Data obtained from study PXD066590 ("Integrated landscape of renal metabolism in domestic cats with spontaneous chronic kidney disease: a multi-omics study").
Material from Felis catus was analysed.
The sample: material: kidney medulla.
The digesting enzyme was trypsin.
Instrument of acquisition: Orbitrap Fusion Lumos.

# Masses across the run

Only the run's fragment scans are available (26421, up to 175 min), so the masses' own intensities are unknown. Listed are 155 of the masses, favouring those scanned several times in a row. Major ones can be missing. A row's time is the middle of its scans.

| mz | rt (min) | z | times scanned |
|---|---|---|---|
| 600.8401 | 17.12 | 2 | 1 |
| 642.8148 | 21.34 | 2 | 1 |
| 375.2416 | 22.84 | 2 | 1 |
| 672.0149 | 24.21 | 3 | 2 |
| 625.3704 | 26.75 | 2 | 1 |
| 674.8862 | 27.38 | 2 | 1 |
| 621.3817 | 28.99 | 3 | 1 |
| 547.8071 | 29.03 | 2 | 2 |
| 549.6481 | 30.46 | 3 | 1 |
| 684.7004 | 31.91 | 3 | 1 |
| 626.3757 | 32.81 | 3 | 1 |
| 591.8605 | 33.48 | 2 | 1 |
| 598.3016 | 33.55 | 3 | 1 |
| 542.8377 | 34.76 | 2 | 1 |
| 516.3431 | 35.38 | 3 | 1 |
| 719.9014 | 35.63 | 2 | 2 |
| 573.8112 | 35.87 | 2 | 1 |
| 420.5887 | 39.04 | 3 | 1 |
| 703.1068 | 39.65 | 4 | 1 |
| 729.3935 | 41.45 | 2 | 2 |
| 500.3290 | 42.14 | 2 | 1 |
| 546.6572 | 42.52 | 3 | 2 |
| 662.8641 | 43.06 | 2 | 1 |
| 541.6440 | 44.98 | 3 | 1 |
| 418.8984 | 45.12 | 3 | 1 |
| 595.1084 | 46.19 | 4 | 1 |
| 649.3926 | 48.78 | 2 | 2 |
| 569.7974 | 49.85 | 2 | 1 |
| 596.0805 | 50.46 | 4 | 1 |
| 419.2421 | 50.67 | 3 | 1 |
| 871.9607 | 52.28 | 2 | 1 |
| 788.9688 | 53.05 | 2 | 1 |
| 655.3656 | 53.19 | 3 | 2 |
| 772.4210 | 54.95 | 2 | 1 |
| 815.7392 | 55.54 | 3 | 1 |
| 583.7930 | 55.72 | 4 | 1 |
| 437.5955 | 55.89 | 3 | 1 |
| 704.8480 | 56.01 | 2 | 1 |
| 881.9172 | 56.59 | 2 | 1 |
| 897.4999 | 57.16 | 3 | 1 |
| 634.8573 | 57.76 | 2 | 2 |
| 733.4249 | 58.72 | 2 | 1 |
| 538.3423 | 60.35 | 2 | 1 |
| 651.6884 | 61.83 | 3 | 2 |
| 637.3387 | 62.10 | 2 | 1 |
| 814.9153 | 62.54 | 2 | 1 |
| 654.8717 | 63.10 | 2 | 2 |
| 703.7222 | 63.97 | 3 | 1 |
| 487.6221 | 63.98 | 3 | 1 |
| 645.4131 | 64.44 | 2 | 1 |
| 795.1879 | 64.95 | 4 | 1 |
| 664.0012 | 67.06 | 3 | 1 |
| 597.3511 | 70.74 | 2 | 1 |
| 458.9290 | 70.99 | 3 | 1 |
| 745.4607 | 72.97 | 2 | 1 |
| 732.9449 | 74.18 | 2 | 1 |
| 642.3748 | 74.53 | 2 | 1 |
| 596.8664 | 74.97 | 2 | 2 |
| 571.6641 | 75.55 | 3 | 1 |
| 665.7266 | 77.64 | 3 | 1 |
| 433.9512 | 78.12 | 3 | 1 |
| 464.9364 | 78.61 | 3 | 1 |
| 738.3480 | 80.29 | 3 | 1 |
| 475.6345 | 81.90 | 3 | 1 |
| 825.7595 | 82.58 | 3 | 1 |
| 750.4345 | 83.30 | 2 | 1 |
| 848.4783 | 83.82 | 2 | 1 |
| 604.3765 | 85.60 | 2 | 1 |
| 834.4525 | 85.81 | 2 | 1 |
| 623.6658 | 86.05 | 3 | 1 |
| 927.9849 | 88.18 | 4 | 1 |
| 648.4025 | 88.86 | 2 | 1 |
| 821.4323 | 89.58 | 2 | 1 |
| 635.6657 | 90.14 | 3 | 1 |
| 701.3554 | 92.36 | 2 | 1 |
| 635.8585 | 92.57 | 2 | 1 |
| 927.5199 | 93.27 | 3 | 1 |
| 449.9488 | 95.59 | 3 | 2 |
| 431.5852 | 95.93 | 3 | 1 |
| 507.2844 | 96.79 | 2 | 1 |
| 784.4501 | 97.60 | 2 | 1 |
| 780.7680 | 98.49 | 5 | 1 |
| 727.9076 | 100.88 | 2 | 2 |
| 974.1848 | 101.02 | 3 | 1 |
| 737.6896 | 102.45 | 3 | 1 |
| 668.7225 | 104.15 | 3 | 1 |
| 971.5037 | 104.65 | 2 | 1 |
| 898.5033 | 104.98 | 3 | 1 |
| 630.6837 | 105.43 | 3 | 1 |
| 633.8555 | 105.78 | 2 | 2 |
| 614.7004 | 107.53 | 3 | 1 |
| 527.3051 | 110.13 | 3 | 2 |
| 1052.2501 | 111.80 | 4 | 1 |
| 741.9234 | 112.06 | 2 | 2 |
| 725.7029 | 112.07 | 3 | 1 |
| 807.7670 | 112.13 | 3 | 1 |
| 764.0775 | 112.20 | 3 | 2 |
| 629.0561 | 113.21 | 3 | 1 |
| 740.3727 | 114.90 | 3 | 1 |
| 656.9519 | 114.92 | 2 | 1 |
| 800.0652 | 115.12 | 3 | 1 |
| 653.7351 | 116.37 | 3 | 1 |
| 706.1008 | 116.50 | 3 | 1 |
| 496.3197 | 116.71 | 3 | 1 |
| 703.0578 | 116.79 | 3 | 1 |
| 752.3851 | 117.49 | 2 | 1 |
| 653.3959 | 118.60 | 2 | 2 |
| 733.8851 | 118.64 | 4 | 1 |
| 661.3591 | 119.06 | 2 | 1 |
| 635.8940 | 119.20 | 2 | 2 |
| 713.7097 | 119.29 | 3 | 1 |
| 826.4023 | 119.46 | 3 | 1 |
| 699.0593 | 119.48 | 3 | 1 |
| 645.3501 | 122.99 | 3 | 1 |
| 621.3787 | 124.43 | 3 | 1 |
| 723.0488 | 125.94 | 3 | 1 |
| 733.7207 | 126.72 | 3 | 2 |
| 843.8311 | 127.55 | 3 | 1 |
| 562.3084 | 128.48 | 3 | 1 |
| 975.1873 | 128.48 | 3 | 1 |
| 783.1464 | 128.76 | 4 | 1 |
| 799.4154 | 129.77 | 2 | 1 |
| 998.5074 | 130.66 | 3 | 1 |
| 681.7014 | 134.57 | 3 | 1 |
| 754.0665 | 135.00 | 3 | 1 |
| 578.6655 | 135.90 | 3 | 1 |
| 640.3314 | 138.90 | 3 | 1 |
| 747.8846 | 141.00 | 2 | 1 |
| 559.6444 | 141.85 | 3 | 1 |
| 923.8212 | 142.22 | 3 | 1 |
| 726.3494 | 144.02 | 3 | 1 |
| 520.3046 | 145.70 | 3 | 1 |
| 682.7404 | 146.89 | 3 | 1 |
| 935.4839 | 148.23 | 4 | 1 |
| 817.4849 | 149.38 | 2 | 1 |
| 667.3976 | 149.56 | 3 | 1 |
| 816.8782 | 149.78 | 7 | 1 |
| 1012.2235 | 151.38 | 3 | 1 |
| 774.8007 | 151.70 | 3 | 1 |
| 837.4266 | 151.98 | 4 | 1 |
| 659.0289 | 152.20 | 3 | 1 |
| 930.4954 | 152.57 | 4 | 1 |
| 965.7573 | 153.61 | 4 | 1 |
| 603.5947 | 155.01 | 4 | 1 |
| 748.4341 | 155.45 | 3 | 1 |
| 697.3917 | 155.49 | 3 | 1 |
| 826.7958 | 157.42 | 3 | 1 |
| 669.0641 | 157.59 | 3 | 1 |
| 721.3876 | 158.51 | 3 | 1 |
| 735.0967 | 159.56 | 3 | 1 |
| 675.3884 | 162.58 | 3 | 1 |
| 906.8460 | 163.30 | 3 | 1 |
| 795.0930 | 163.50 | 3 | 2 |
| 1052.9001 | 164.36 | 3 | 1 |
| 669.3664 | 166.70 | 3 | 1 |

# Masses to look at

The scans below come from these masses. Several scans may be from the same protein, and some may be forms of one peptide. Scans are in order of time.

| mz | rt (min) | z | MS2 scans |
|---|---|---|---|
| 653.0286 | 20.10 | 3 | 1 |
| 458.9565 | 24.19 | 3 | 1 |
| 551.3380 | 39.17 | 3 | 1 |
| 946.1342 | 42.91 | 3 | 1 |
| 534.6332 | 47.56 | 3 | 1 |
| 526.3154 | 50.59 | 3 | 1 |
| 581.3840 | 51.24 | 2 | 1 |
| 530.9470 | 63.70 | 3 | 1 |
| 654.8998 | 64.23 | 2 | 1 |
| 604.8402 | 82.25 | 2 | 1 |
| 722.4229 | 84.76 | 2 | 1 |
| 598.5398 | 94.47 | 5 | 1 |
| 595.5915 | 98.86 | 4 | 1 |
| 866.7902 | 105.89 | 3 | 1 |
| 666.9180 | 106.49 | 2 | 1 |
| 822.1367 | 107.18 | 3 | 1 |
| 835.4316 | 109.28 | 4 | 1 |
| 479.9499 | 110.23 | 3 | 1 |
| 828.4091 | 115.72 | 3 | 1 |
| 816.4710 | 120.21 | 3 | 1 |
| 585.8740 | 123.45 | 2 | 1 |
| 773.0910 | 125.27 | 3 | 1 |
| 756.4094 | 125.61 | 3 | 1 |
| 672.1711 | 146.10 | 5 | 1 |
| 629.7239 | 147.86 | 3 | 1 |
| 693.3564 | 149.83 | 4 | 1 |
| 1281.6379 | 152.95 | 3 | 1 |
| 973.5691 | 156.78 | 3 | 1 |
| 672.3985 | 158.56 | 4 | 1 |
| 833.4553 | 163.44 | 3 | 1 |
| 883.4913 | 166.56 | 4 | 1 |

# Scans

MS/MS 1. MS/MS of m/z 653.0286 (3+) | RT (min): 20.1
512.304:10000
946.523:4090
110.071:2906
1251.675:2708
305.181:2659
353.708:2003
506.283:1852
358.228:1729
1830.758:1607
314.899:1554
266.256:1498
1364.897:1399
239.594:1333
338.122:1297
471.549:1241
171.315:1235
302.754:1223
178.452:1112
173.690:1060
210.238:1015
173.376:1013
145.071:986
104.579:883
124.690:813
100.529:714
Top candidate: [TMT6plex]-GAPGPPPAHGAALQPHPR 90%
Matched peaks: y4 (506.28), y9 (946.52), y12 (1251.68), b2 (358.23), b4 (512.30), Imm-H (110.07)

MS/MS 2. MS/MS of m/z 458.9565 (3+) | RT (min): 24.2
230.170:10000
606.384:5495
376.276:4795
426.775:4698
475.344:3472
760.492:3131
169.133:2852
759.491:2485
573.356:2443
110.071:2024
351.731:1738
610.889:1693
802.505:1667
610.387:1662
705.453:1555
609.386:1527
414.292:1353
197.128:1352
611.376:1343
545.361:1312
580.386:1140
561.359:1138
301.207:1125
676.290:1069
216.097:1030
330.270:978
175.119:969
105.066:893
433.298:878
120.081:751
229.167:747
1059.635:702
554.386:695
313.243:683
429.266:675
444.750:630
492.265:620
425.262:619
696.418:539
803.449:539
Top candidate: SQK[TMT6plex]PVMVK[TMT6plex] 99%
Matched peaks: y1 (376.28), y2 (475.34), y3 (606.38), y4 (705.45), y5 (802.51), y6++ (580.39), b2 (216.10), b3 (573.36), a3 (545.36), int(K[TMT6plex]PV) (554.39), cleaved tag (230.17)

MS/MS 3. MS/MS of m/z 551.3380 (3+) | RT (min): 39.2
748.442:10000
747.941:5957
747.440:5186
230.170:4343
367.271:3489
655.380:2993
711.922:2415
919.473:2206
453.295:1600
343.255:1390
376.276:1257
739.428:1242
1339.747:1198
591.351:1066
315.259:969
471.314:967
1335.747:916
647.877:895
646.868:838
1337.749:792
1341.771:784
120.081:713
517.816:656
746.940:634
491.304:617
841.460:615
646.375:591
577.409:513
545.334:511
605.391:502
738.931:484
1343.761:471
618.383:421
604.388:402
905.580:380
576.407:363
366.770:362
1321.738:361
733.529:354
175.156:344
Top candidate: [TMT6plex]-IQFEGDK[TMT6plex]K[TMT6plex] 99%
Matched peaks: y1 (376.28), y2 (733.53), y2++ (367.27), y4 (905.58), y4++ (453.30), y5++ (517.82), y6++ (591.35), y7++ (655.38), b1 (343.26), b2 (471.31), b3 (618.38), b6 (919.47), y7-H2O++ (646.38), y7-NH3++ (646.87), a1 (315.26), prec-H2O+++ (545.33), Imm-F (120.08), cleaved tag (230.17)

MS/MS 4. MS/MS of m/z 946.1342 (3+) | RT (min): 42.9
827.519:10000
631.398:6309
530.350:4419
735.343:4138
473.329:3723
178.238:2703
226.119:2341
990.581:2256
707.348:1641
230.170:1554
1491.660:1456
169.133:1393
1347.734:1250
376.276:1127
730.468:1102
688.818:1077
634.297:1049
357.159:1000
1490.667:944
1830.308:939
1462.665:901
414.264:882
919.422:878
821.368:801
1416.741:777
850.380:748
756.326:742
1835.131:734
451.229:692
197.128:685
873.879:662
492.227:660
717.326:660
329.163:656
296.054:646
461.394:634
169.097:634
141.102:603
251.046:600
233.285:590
Top candidate: REQGYTPSGTGNQNPAGMYPVTGPK[TMT6plex] 99%
Matched peaks: y1 (376.28), y2 (473.33), y3 (530.35), y4 (631.40), y5 (730.47), y6 (827.52), y6++ (414.26), y7 (990.58), b5 (634.30), b6 (735.34), b8 (919.42), b13++ (688.82), b14 (1490.67), b6-H2O (717.33), b16-NH3++ (821.37), a6 (707.35), a14 (1462.67), int(PA-CO) (141.10), int(PA) (169.10), int(PV-CO) (169.13), int(PV) (197.13), int(PAG) (226.12), int(PAGM) (357.16), cleaved tag (230.17), b14 isotope (1491.66)

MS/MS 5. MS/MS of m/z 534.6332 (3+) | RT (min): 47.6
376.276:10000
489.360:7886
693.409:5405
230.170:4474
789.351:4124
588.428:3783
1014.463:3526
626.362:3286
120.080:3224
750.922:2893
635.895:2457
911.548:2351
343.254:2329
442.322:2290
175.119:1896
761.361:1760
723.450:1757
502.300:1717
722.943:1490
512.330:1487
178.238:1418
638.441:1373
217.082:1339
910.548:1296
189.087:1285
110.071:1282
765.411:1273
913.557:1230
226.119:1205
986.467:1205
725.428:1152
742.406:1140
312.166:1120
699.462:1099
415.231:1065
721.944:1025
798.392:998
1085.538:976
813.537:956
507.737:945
Top candidate: TDDGRPFPQVIK[TMT6plex] 99%
Matched peaks: y1 (376.28), y2 (489.36), y3 (588.43), y5 (813.54), y9++ (635.90), y10++ (693.41), y11++ (750.92), b2 (217.08), b7 (789.35), b9 (1014.46), b9++ (507.74), y4-NH3 (699.46), y11-NH3++ (742.41), a2 (189.09), a7 (761.36), a9 (986.47), int(PQ) (226.12), Imm-F (120.08), cleaved tag (230.17)

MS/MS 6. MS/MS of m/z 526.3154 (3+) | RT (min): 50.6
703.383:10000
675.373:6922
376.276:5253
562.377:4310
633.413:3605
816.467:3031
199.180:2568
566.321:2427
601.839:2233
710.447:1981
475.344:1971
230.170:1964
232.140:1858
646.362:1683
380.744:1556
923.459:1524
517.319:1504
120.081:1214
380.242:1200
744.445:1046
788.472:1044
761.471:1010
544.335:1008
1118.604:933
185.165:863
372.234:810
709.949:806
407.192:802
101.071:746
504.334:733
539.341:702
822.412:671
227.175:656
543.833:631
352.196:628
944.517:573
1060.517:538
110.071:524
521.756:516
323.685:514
Top candidate: [TMT6plex]-SLSGELREVK[TMT6plex] as its M+1 isotope 90%
Matched peaks: y1 (376.28), y2 (475.34), y4++ (380.74), b3 (517.32), b5 (703.38), b6 (816.47), y4-NH3++ (372.23), a6 (788.47), cleaved tag (230.17)

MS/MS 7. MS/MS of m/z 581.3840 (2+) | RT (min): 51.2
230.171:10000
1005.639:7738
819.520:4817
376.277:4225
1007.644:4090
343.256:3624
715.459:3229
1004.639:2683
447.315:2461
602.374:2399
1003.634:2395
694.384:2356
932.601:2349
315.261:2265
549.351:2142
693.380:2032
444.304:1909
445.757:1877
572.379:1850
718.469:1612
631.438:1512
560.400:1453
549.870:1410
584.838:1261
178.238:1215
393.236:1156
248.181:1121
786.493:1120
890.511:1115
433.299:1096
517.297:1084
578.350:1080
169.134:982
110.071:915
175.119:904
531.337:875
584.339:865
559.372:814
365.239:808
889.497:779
Top candidate: [TMT6plex]-LTSAIAK[TMT6plex] 99%
Matched peaks: y1 (376.28), y2 (447.32), y3 (560.40), y4 (631.44), y5 (718.47), y6 (819.52), b1 (343.26), b2 (444.30), b3 (531.34), b4 (602.37), b5 (715.46), b6 (786.49), a1 (315.26), prec-H2O++ (572.38), cleaved tag (230.17)

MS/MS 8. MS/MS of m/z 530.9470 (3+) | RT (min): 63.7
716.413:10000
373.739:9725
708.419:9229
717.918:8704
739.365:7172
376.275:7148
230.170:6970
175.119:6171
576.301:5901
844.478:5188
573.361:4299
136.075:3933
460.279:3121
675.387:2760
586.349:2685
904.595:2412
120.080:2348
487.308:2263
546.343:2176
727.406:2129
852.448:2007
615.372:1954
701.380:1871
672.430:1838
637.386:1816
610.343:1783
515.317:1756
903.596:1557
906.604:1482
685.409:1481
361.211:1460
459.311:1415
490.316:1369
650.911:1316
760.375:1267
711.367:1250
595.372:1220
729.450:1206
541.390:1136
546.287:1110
Top candidate: [TMT6plex]-MSQYLESM[Oxidation]K[TMT6plex] 99%
Matched peaks: y1 (376.28), y3 (610.34), b1 (361.21), b3 (576.30), b4 (739.37), b5 (852.45), y2-CH4SO (459.31), y3-CH4SO (546.34), y4-CH4SO (675.39), a4 (711.37), Imm-Y (136.08), cleaved tag (230.17)

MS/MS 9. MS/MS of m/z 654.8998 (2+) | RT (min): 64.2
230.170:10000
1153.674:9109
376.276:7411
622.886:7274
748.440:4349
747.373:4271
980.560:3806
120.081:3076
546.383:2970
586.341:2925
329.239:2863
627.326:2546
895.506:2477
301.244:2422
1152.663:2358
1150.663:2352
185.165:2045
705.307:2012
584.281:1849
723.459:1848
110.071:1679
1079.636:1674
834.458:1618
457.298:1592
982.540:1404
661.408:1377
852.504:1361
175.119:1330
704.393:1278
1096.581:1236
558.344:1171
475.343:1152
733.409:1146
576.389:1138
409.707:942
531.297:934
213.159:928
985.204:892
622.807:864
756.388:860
Top candidate: [TMT6plex]-VQEFTVK[TMT6plex] 99%
Matched peaks: y1 (376.28), y2 (475.34), y3 (576.39), y4 (723.46), y5 (852.50), y6 (980.56), b1 (329.24), b2 (457.30), b3 (586.34), b4 (733.41), b5 (834.46), a1 (301.24), a3 (558.34), Imm-F (120.08), cleaved tag (230.17)

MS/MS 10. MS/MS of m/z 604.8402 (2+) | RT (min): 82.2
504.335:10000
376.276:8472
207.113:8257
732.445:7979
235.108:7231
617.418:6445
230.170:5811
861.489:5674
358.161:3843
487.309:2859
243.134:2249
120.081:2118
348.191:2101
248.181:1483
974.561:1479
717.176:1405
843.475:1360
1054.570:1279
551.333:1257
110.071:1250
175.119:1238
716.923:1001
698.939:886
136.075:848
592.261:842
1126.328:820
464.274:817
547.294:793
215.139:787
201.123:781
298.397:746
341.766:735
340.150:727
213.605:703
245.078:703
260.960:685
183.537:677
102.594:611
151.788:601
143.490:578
Top candidate: SFLEDIQK[TMT6plex] 99%
Matched peaks: y1 (376.28), y2 (504.34), y3 (617.42), y4 (732.45), y5 (861.49), b2 (235.11), b3 (348.19), b5 (592.26), y2-NH3 (487.31), y5-H2O (843.48), a2 (207.11), int(LE-CO) (215.14), int(LE) (243.13), int(ED) (245.08), int(LED-H2O) (340.15), int(LED) (358.16), Imm-F (120.08), cleaved tag (230.17)

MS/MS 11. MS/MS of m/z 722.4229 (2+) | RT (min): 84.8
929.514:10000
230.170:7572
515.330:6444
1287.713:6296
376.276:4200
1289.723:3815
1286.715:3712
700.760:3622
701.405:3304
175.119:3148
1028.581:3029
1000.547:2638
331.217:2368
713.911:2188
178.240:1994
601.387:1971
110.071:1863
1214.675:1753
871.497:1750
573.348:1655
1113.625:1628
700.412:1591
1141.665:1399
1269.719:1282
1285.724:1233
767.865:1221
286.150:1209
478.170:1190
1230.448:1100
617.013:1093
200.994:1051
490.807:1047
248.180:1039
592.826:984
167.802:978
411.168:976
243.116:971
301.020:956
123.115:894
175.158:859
Top candidate: [TMT6plex]-TLEQIDVIQR 99%
Matched peaks: y1 (175.12), y4 (515.33), y7 (871.50), y8 (1000.55), y9 (1113.63), b1 (331.22), b3 (573.35), b4 (701.41), b6 (929.51), b7 (1028.58), b8 (1141.67), b9 (1269.72), y2-NH3 (286.15), prec-NH3++ (713.91), cleaved tag (230.17)

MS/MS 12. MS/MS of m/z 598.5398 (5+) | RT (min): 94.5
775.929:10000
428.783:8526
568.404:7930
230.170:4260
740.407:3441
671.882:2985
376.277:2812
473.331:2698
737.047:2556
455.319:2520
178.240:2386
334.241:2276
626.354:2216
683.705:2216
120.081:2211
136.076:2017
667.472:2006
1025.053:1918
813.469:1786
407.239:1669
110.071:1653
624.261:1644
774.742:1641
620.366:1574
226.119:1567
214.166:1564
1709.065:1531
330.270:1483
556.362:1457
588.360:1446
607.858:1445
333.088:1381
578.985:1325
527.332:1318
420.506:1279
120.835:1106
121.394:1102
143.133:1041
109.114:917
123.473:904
Top candidate: K[TMT6plex]PLVLC[Carbamidomethyl]GDLNVAHEEIDLRNPK[TMT6plex] 99%
Matched peaks: y1 (376.28), y2 (473.33), y5++ (428.78), y9++ (671.88), y10++ (740.41), y11++ (775.93), y14+++ (626.35), y16++ (1025.05), y16+++ (683.71), y17+++ (737.05), y18+++ (774.74), b2 (455.32), b3 (568.40), b4 (667.47), b4++ (334.24), a1 (330.27), int(C[Carbamidomethyl]GD) (333.09), Imm-H (110.07), cleaved tag (230.17)

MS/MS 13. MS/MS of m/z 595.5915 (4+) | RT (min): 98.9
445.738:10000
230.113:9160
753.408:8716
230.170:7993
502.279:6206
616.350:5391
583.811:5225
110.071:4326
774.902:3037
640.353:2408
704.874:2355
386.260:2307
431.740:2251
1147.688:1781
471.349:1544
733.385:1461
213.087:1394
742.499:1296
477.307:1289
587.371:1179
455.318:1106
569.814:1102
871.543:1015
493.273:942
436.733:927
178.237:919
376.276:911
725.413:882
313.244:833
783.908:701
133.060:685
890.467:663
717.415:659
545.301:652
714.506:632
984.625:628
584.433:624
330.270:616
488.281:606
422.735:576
Top candidate: [TMT6plex]-ALSDHHIYLEGTLLK[TMT6plex]PN 99%
Matched peaks: y1 (133.06), y2 (230.11), y3 (587.37), b4 (616.35), b5 (753.41), b6 (890.47), b6++ (445.74), b7++ (502.28), b8++ (583.81), b9++ (640.35), b10++ (704.87), b11++ (733.39), b12++ (783.91), b15+++ (717.42), y2-NH3 (213.09), y7-H2O++ (477.31), b6-H2O++ (436.73), b7-H2O++ (493.27), b12-H2O++ (774.90), a5 (725.41), int(K[TMT6plex]P) (455.32), int(LK[TMT6plex]) (471.35), int(LLK[TMT6plex]) (584.43), Imm-H (110.07), cleaved tag (230.17)

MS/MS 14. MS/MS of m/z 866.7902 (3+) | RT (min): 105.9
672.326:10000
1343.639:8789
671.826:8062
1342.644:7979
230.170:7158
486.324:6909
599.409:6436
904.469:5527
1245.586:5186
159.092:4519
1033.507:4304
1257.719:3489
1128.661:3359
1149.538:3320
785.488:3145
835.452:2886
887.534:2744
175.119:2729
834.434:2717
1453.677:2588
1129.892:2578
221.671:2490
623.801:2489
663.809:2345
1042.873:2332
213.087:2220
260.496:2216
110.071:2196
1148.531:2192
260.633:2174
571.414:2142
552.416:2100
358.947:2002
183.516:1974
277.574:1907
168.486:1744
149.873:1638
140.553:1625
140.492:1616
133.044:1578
Top candidate: K[TMT6plex]QIWTLEQPPDEAGSAAVC[Carbamidomethyl]LR 70% or [TMT6plex]-KQIWTLEQPPDEAGSAAVC[Carbamidomethyl]LR 25%
Matched peaks, assuming the first: y1 (175.12), y9 (904.47), y10 (1033.51), y11 (1148.53), y12 (1245.59), y13 (1342.64), y13++ (671.83), b2 (486.32), b3 (599.41), b4 (785.49), b7 (1128.66), y14-NH3 (1453.68), a3 (571.41), int(PD) (213.09), Imm-C(cam) (133.04), Imm-W (159.09), cleaved tag (230.17), y13++ isotope (672.33), y13 isotope (1343.64)

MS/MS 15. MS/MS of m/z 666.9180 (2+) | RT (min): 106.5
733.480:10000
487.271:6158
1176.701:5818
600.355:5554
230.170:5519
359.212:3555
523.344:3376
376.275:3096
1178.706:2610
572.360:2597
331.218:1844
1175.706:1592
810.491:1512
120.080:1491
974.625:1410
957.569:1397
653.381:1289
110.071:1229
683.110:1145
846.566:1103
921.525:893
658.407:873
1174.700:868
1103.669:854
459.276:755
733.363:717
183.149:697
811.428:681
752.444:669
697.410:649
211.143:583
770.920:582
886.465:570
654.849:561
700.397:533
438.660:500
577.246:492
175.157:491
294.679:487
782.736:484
Top candidate: [TMT6plex]-EQLPIFK[TMT6plex] 99%
Matched peaks: y1 (376.28), y2 (523.34), y4 (733.48), y5 (846.57), y6 (974.63), b1 (359.21), b2 (487.27), b3 (600.36), b4 (697.41), b5 (810.49), a1 (331.22), a2 (459.28), a3 (572.36), prec-NH3++ (658.41), int(LP-CO) (183.15), int(LP) (211.14), Imm-F (120.08), cleaved tag (230.17)

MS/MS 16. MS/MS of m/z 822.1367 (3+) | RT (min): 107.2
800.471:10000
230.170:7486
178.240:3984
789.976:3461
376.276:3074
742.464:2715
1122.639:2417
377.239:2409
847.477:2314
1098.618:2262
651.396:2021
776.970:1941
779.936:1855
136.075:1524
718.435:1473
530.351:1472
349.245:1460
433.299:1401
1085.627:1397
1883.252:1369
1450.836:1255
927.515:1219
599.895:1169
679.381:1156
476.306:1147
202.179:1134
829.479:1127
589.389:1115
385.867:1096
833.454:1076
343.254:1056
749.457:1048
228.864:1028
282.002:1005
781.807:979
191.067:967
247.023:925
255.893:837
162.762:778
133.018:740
Top candidate: [TMT6plex]-FVIEEPK[TMT6plex]PC[Carbamidomethyl]VPVSM[Oxidation]K[TMT6plex] as its M+1 isotope 95%
Matched peaks: y1 (376.28), b1 (377.24), b2 (476.31), b3 (589.39), b4 (718.44), b5 (847.48), b7++ (651.40), b9++ (779.94), b10++ (829.48), y5-CH4SO (742.46), y8-CH4SO (1098.62), a1 (349.25), prec-CH4SO+++ (800.47), cleaved tag (230.17)

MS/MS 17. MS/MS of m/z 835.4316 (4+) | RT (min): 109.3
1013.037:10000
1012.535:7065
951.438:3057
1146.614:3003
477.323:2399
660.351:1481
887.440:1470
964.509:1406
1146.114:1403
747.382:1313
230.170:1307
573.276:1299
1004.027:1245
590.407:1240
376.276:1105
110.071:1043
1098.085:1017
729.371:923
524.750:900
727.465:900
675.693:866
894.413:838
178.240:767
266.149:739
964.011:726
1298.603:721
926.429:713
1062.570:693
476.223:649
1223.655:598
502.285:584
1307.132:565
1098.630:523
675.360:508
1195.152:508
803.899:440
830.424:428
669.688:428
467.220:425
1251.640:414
Top candidate: [TMT6plex]-SGQTGSM[Oxidation]GPPAVPPSFRPEDELEHLTK[TMT6plex] 99%
Matched peaks: y1 (376.28), y2 (477.32), y3 (590.41), y4 (727.47), y7 (1098.63), y14++ (964.01), y15++ (1012.54), y15+++ (675.36), y18++ (1146.11), b3 (502.29), b5 (660.35), b6 (747.38), b7 (894.41), b8 (951.44), y15-NH3++ (1004.03), b6-H2O (729.37), b7-CH4SO (830.42), b8-CH4SO (887.44), int(PPA) (266.15), Imm-H (110.07), cleaved tag (230.17), y15+++ isotope (675.69), y14++ isotope (964.51), y15++ isotope (1013.04), y18++ isotope (1146.61)

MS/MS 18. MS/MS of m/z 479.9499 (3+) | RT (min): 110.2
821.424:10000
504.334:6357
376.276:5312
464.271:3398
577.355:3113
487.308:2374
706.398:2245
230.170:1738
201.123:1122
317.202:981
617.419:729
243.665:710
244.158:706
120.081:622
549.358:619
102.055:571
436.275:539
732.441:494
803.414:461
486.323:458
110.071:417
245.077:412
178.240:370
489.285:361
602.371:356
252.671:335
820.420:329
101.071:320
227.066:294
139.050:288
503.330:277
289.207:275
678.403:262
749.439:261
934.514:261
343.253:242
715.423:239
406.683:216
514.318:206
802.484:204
Relative to scan 10, the neutral mass is about 229.16 Da heavier. The peaks in common include scan 10's y1, y2, y3 and y4. Shifted by that mass: that scan's b2 to 464.27, b3 to 577.36, b5 to 821.42.
Top candidate: [TMT6plex]-SFLEDIQK[TMT6plex] 99%
Matched peaks: y1 (376.28), y2 (504.33), y2++ (252.67), y3 (617.42), y4 (732.44), b1 (317.20), b2 (464.27), b3 (577.36), b4 (706.40), b5 (821.42), b6 (934.51), y2-H2O (486.32), y2-NH3 (487.31), y2-NH3++ (244.16), y4-NH3 (715.42), b5-H2O (803.41), a1 (289.21), a2 (436.28), a3 (549.36), a4 (678.40), int(ED-H2O) (227.07), int(ED) (245.08), Imm-Q (101.07), Imm-E (102.06), Imm-F (120.08), cleaved tag (230.17)

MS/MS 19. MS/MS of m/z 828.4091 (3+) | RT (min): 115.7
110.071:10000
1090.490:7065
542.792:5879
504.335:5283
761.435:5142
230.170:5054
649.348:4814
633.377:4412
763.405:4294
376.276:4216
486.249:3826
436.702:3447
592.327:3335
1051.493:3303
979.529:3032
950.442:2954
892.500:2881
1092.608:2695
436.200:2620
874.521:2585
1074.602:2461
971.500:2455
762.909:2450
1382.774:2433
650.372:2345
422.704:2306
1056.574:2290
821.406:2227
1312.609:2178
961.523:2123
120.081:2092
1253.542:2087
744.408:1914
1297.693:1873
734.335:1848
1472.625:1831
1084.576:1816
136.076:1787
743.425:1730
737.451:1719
Top candidate: [TMT6plex]-EFWEETFNC[Carbamidomethyl]HLQEGAK[TMT6plex] 99%
Matched peaks: y1 (376.28), y3 (504.34), y4 (633.38), y5 (761.44), y6 (874.52), b4 (821.41), b5 (950.44), b6 (1051.49), b8 (1312.61), b9 (1472.63), y5-H2O (743.43), y5-NH3 (744.41), Imm-H (110.07), Imm-F (120.08), cleaved tag (230.17)

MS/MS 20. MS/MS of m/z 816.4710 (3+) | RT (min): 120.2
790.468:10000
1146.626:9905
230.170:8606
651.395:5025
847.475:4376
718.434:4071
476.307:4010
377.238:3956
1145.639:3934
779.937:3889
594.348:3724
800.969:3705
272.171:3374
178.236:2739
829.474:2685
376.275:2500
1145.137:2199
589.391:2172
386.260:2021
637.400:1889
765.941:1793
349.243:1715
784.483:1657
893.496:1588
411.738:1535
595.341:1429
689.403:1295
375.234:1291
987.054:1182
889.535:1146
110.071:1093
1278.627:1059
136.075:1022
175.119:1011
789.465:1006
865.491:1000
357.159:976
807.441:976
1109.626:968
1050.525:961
Top candidate: [TMT6plex]-FVIEEPK[TMT6plex]PC[Carbamidomethyl]VPVSMK[TMT6plex] 99%
Matched peaks: y1 (376.28), y3 (594.35), y5 (790.47), y6 (889.54), y8 (1146.63), y10++ (800.97), y11++ (865.49), b1 (377.24), b2 (476.31), b3 (589.39), b4 (718.43), b5 (847.48), b7++ (651.40), b9++ (779.94), b10++ (829.47), a1 (349.24), int(PC[Carbamidomethyl]V) (357.16), cleaved tag (230.17)

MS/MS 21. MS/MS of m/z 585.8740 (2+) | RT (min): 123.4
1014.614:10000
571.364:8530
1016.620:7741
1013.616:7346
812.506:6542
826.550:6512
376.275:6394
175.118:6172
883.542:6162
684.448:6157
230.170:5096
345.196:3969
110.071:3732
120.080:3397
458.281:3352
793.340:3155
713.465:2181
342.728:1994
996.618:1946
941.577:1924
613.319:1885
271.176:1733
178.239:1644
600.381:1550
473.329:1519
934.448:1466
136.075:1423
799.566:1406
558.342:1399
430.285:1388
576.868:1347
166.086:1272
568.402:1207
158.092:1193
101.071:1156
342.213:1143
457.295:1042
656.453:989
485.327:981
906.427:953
Top candidate: [TMT6plex]-DLLLQALR 99%
Matched peaks: y1 (175.12), y5 (600.38), y6 (713.47), y7 (826.55), b1 (345.20), b2 (458.28), b3 (571.36), b4 (684.45), b5 (812.51), b6 (883.54), b7 (996.62), y1-NH3 (158.09), y2-NH3 (271.18), y3-NH3 (342.21), a2 (430.29), a4 (656.45), prec-H2O++ (576.87), Imm-Q (101.07), cleaved tag (230.17)

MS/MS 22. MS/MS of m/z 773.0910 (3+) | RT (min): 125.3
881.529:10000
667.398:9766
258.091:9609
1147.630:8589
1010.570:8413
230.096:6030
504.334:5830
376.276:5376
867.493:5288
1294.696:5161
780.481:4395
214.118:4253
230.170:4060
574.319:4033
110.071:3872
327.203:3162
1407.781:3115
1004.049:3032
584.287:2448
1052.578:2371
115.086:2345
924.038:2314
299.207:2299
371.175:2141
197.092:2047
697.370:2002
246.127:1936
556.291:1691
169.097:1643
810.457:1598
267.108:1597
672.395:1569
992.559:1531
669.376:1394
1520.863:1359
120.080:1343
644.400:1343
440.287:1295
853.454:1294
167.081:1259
Top candidate: VNPC[Carbamidomethyl]IGGVILFHETLYQK[TMT6plex] 99%
Matched peaks: y1 (376.28), y2 (504.33), y3 (667.40), y4 (780.48), y5 (881.53), y6 (1010.57), y7 (1147.63), y7++ (574.32), y8 (1294.70), y9 (1407.78), y10 (1520.86), y13++ (867.49), y14++ (924.04), y15++ (1004.05), y16++ (1052.58), b2 (214.12), b5 (584.29), y6-H2O (992.56), b2-NH3 (197.09), a5 (556.29), int(PC[Carbamidomethyl]-CO) (230.10), int(PC[Carbamidomethyl]) (258.09), int(HE) (267.11), int(IGGV) (327.20), int(PC[Carbamidomethyl]I) (371.18), Imm-H (110.07), Imm-F (120.08), cleaved tag (230.17)

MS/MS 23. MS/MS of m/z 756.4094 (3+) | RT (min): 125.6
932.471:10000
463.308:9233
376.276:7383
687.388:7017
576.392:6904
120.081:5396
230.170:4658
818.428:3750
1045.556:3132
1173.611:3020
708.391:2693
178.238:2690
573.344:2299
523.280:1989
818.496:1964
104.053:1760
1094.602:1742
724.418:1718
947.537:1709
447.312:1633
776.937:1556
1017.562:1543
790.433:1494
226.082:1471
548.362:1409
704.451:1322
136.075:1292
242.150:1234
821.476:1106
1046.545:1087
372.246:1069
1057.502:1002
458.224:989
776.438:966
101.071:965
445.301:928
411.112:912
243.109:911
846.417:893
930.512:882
Top candidate: [TMT6plex]-ITENMNLQFENQLSK[TMT6plex] 99%
Matched peaks: y1 (376.28), y2 (463.31), y3 (576.39), y4 (704.45), y5 (818.50), y6 (947.54), y7 (1094.60), b3 (573.34), b4 (687.39), b5 (818.43), b6 (932.47), b7 (1045.56), b8 (1173.61), y2-H2O (445.30), y6-NH3 (930.51), a5 (790.43), a7 (1017.56), int(LQ) (242.15), int(NQ) (243.11), Imm-Q (101.07), Imm-M (104.05), Imm-F (120.08), cleaved tag (230.17)

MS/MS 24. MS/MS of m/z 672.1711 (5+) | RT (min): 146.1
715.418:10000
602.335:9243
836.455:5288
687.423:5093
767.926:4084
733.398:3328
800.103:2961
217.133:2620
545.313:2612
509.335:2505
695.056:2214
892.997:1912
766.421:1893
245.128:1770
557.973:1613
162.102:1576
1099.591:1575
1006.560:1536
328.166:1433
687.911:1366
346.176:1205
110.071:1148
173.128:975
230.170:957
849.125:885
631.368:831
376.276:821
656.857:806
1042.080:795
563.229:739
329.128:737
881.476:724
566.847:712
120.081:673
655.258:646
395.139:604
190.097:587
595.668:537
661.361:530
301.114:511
Top candidate: [TMT6plex]-SLDGIPFTVDAGGLIHC[Carbamidomethyl]IEDFHK[TMT6plex]K[TMT6plex] 99%
Matched peaks: y1 (376.28), y4++ (509.34), y5++ (566.85), y6++ (631.37), y7++ (687.91), y8++ (767.93), y9++ (836.46), y9+++ (557.97), y10++ (893.00), y10+++ (595.67), y13++ (1006.56), y14++ (1042.08), y14+++ (695.06), y15++ (1099.59), y15+++ (733.40), y16+++ (766.42), y17+++ (800.10), y18+++ (849.13), y19+++ (881.48), b3 (545.31), b4 (602.34), b5 (715.42), a5 (687.42), int(PF-CO) (217.13), int(PF) (245.13), int(DAGG) (301.11), int(PFT-H2O) (328.17), int(PFT) (346.18), Imm-H (110.07), Imm-F (120.08), cleaved tag (230.17)

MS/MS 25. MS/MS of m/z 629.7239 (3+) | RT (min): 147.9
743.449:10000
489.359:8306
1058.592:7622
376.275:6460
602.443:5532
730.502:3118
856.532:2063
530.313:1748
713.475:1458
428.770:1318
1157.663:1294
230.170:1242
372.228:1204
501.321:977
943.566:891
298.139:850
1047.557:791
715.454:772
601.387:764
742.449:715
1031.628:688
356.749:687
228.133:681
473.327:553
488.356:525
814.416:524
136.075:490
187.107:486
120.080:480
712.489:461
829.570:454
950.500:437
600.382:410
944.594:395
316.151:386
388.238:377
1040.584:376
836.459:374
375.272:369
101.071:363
Top candidate: [TMT6plex]-GTIEILSDVQLIK[TMT6plex] 99%
Matched peaks: y1 (376.28), y2 (489.36), y3 (602.44), y4 (730.50), y5 (829.57), y6 (944.59), y7 (1031.63), b2 (388.24), b3 (501.32), b5 (743.45), b6 (856.53), b7 (943.57), b8 (1058.59), b9 (1157.66), y4-H2O (712.49), y4-NH3 (713.48), b8-H2O (1040.58), a3 (473.33), a5 (715.45), int(VQ) (228.13), int(LSD-H2O) (298.14), int(LSD) (316.15), Imm-Q (101.07), cleaved tag (230.17)

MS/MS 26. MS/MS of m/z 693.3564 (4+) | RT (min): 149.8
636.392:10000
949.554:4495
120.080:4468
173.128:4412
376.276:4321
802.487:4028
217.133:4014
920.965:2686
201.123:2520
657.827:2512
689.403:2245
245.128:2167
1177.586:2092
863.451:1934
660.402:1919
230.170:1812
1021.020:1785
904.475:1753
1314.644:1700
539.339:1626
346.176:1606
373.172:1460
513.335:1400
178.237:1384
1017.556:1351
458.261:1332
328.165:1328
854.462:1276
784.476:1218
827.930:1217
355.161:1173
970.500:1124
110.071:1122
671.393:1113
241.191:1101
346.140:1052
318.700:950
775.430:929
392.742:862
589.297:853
Top candidate: SLDGIPFTVDAGGLIHC[Carbamidomethyl]IEDFHK[TMT6plex] 99%
Matched peaks: y1 (376.28), y2 (513.34), y3 (660.40), y4 (775.43), y5 (904.48), y6 (1017.56), y7 (1177.59), y7++ (589.30), y8 (1314.64), y8++ (657.83), y12++ (827.93), y13++ (863.45), y14++ (920.97), y15++ (970.50), y16++ (1021.02), b2 (201.12), b4 (373.17), b4-H2O (355.16), a2 (173.13), int(PF-CO) (217.13), int(PF) (245.13), int(PFT-H2O) (328.17), int(PFT) (346.18), Imm-H (110.07), Imm-F (120.08), cleaved tag (230.17)

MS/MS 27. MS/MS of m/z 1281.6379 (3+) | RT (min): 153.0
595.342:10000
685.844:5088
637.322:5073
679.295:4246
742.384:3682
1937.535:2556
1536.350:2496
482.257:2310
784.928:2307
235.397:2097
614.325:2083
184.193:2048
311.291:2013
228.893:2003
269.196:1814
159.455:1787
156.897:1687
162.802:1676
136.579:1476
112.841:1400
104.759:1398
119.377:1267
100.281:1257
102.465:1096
Top candidate: [TMT6plex]-DHLPPPEEEPLILMC[Carbamidomethyl]GPPPMIQYAC[Carbamidomethyl]LPNLDR as its M+1 isotope 60%
Matched peaks: y5 (614.33), b2 (482.26), b3 (595.34), b9++ (637.32), b10++ (685.84), b11++ (742.38), int(PPPEEE) (679.30)

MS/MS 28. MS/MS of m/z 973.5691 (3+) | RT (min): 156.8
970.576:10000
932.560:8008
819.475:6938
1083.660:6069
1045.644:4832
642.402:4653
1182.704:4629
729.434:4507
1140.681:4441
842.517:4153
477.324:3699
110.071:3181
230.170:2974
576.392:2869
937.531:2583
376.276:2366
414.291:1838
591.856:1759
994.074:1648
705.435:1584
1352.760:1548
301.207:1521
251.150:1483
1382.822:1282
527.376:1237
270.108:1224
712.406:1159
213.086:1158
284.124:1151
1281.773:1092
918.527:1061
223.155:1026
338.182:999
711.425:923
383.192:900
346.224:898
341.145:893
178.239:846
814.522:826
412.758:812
Top candidate: [TMT6plex]-ALLDSLQLGPDALTVHLINEVTK[TMT6plex] 99%
Matched peaks: y1 (376.28), y2 (477.32), y3 (576.39), y4 (705.44), y5 (819.48), y6 (932.56), y7 (1045.64), y8 (1182.70), y8++ (591.86), y9 (1281.77), y10 (1382.82), y15++ (918.53), b1 (301.21), b2 (414.29), b3 (527.38), b4 (642.40), b5 (729.43), b6 (842.52), b7 (970.58), b8 (1083.66), b9 (1140.68), b11 (1352.76), b16++ (937.53), b17++ (994.07), b5-H2O (711.43), a6 (814.52), int(PD) (213.09), int(HL-CO) (223.16), int(HL) (251.15), int(GPD) (270.11), int(PDA) (284.12), int(TVH) (338.18), int(GPDA) (341.15), int(LGPD) (383.19), Imm-H (110.07), cleaved tag (230.17)

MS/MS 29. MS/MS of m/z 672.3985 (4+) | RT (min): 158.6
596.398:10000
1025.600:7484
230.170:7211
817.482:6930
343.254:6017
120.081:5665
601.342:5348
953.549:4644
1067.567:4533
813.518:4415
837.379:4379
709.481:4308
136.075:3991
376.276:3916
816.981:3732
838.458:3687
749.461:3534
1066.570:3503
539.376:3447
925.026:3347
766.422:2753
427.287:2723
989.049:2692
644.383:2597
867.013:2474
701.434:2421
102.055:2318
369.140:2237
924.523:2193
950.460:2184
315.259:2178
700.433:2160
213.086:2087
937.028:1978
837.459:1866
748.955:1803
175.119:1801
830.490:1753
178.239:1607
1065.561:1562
Top candidate: [TMT6plex]-LPVGLEDVSK[TMT6plex]YPDLVAELLR as its M+2 isotope 99%
Matched peaks: y1 (175.12), y6 (700.43), y7 (813.52), y9 (1025.60), y12++ (816.98), b1 (343.25), b3 (539.38), b4 (596.40), b5 (709.48), b7 (953.55), b10++ (748.96), b11++ (830.49), a1 (315.26), int(PD) (213.09), Imm-E (102.06), Imm-Y (136.08), cleaved tag (230.17), y6 isotope (701.43), b10++ isotope (749.46), y12++ isotope (817.48)

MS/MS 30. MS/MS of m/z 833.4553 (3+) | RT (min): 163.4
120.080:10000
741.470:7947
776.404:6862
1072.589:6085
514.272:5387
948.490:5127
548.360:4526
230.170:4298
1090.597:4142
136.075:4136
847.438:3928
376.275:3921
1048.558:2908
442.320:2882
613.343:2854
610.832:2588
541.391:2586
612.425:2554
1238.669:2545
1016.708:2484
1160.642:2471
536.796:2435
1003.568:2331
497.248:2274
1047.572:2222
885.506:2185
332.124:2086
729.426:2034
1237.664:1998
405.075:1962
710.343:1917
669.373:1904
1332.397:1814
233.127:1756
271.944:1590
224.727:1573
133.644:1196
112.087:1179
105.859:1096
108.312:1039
Top candidate: [TMT6plex]-VIVAEFDSFVLVTAYVPNAGR as its M+2 isotope 90%
Matched peaks: y5 (514.27), y6 (613.34), y7 (776.40), y8 (847.44), y9 (948.49), y11 (1160.64), b2 (442.32), b3 (541.39), b4 (612.43), b5 (741.47), b7 (1003.57), b8 (1090.60), b9 (1237.66), y5-NH3 (497.25), b8-H2O (1072.59), Imm-R-NH3 (112.09), Imm-F (120.08), Imm-Y (136.08), cleaved tag (230.17), b9 isotope (1238.67)

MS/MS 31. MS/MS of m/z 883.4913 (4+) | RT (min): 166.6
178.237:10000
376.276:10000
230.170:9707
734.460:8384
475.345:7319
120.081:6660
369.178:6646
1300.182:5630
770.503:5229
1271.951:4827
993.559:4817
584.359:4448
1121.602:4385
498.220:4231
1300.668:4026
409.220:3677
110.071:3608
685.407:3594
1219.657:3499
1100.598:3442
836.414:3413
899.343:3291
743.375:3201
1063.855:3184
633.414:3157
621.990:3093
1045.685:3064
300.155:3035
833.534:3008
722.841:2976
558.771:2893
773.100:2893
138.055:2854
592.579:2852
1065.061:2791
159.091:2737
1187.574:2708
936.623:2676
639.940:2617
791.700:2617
Top candidate: [TMT6plex]-GPSLSGTDDGAQEVVK[TMT6plex]EILEDVVTSAVK[TMT6plex] 90%
Matched peaks: y1 (376.28), y2 (475.35), y4 (633.41), y5 (734.46), y6 (833.53), b4 (584.36), b11 (1187.57), b17++ (1065.06), b18++ (1121.60), b21++ (1300.18), cleaved tag (230.17)

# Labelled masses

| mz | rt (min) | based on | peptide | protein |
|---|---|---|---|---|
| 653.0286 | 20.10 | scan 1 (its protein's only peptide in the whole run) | [TMT6plex]-GAPGPPPAHGAALQPHPR | TRIP6 (rests on one peptide) |
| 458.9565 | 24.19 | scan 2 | SQK[TMT6plex]PVMVK[TMT6plex] | RPL28 |
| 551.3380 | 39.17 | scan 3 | [TMT6plex]-IQFEGDK[TMT6plex]K[TMT6plex] | PGD |
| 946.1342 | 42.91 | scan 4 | REQGYTPSGTGNQNPAGMYPVTGPK[TMT6plex] | LPP |
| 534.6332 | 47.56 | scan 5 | TDDGRPFPQVIK[TMT6plex] | ALDOA |
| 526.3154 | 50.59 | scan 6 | [TMT6plex]-SLSGELREVK[TMT6plex] as its M+1 isotope | CCAR1 |
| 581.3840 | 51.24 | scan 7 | [TMT6plex]-LTSAIAK[TMT6plex] | CAND1 |
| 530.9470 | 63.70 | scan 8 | [TMT6plex]-MSQYLESM[Oxidation]K[TMT6plex] | CYB5R3 |
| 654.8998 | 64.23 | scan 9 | [TMT6plex]-VQEFTVK[TMT6plex] | ANK3 |
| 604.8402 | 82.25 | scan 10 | SFLEDIQK[TMT6plex] | PGD |
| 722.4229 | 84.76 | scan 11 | [TMT6plex]-TLEQIDVIQR | DPEP1 |
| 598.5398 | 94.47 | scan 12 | K[TMT6plex]PLVLC[Carbamidomethyl]GDLNVAHEEIDLRNPK[TMT6plex] | APEX1 |
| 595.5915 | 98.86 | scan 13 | [TMT6plex]-ALSDHHIYLEGTLLK[TMT6plex]PN | ALDOA |
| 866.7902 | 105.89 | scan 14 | K[TMT6plex]QIWTLEQPPDEAGSAAVC[Carbamidomethyl]LR (site uncertain) | FSCN1 |
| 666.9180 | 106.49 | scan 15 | [TMT6plex]-EQLPIFK[TMT6plex] | TFAM |
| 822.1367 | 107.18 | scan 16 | [TMT6plex]-FVIEEPK[TMT6plex]PC[Carbamidomethyl]VPVSM[Oxidation]K[TMT6plex] as its M+1 isotope | ANK3 |
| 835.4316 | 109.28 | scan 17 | [TMT6plex]-SGQTGSM[Oxidation]GPPAVPPSFRPEDELEHLTK[TMT6plex] | LPP |
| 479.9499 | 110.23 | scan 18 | [TMT6plex]-SFLEDIQK[TMT6plex] | PGD |
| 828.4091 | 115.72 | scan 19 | [TMT6plex]-EFWEETFNC[Carbamidomethyl]HLQEGAK[TMT6plex] | CASR |
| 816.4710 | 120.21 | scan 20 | [TMT6plex]-FVIEEPK[TMT6plex]PC[Carbamidomethyl]VPVSMK[TMT6plex] | ANK3 |
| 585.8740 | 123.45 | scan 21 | [TMT6plex]-DLLLQALR | PYCARD |
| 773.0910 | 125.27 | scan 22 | VNPC[Carbamidomethyl]IGGVILFHETLYQK[TMT6plex] | ALDOA |
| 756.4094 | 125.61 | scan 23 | [TMT6plex]-ITENMNLQFENQLSK[TMT6plex] | CCAR1 |
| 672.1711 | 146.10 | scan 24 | [TMT6plex]-SLDGIPFTVDAGGLIHC[Carbamidomethyl]IEDFHK[TMT6plex]K[TMT6plex] | LPP |
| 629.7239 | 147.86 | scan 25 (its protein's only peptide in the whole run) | [TMT6plex]-GTIEILSDVQLIK[TMT6plex] | Large ribosomal subunit protein uL10 (A0ABI7XSX9) (rests on one peptide) |
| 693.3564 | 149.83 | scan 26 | SLDGIPFTVDAGGLIHC[Carbamidomethyl]IEDFHK[TMT6plex] | LPP |
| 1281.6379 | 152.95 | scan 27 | [TMT6plex]-DHLPPPEEEPLILMC[Carbamidomethyl]GPPPMIQYAC[Carbamidomethyl]LPNLDR as its M+1 isotope (uncertain) | CYB5R3, if the peptide is right |
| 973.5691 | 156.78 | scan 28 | [TMT6plex]-ALLDSLQLGPDALTVHLINEVTK[TMT6plex] | GANAB |
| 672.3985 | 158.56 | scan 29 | [TMT6plex]-LPVGLEDVSK[TMT6plex]YPDLVAELLR as its M+2 isotope | DPEP1 |
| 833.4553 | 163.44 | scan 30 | [TMT6plex]-VIVAEFDSFVLVTAYVPNAGR as its M+2 isotope | APEX1 |
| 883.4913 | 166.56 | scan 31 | [TMT6plex]-GPSLSGTDDGAQEVVK[TMT6plex]EILEDVVTSAVK[TMT6plex] | ARFGEF2 |

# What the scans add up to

- Scans 3, 10 and 18: 2 peptides of 6-phosphogluconate dehydrogenase, decarboxylating (PGD, A0ABI8A0Y7). These scans cover residues 310-325 of its 483 residues.
- Scans 4, 17, 24 and 26: 4 peptides of LIM zinc-binding domain-containing protein (LPP, A0ABI8AAJ6). These scans cover residues 353-377, 397-423 and 533-556 of its 637 residues.
- Scans 5, 13 and 22: 3 peptides of Fructose-bisphosphate aldolase (ALDOA, A0ABI7ZTN8). These scans cover residues 149-178 and 295-311 of its 443 residues.
- Scans 6 and 23: 2 peptides of SAP domain-containing protein (CCAR1, A0ABI7XTY3). These scans cover residues 1063-1072 and 1084-1098 of its 1174 residues.
- Scans 9, 16 and 20: 2 peptides of Ankyrin 3 (ANK3, A0ABI7YNX8). These scans cover residues 845-851 and 1784-1798 of its 1849 residues.
- Scans 11 and 29: 2 peptides of Dipeptidase (DPEP1, A0ABI7VQ74). These scans cover residues 153-162 and 366-385 of its 465 residues.
- Scans 12 and 30: 2 peptides of DNA-(apurinic or apyrimidinic site) endonuclease (APEX1, A0ABI7XEN7). These scans cover residues 271-291 and 317-338 of its 432 residues.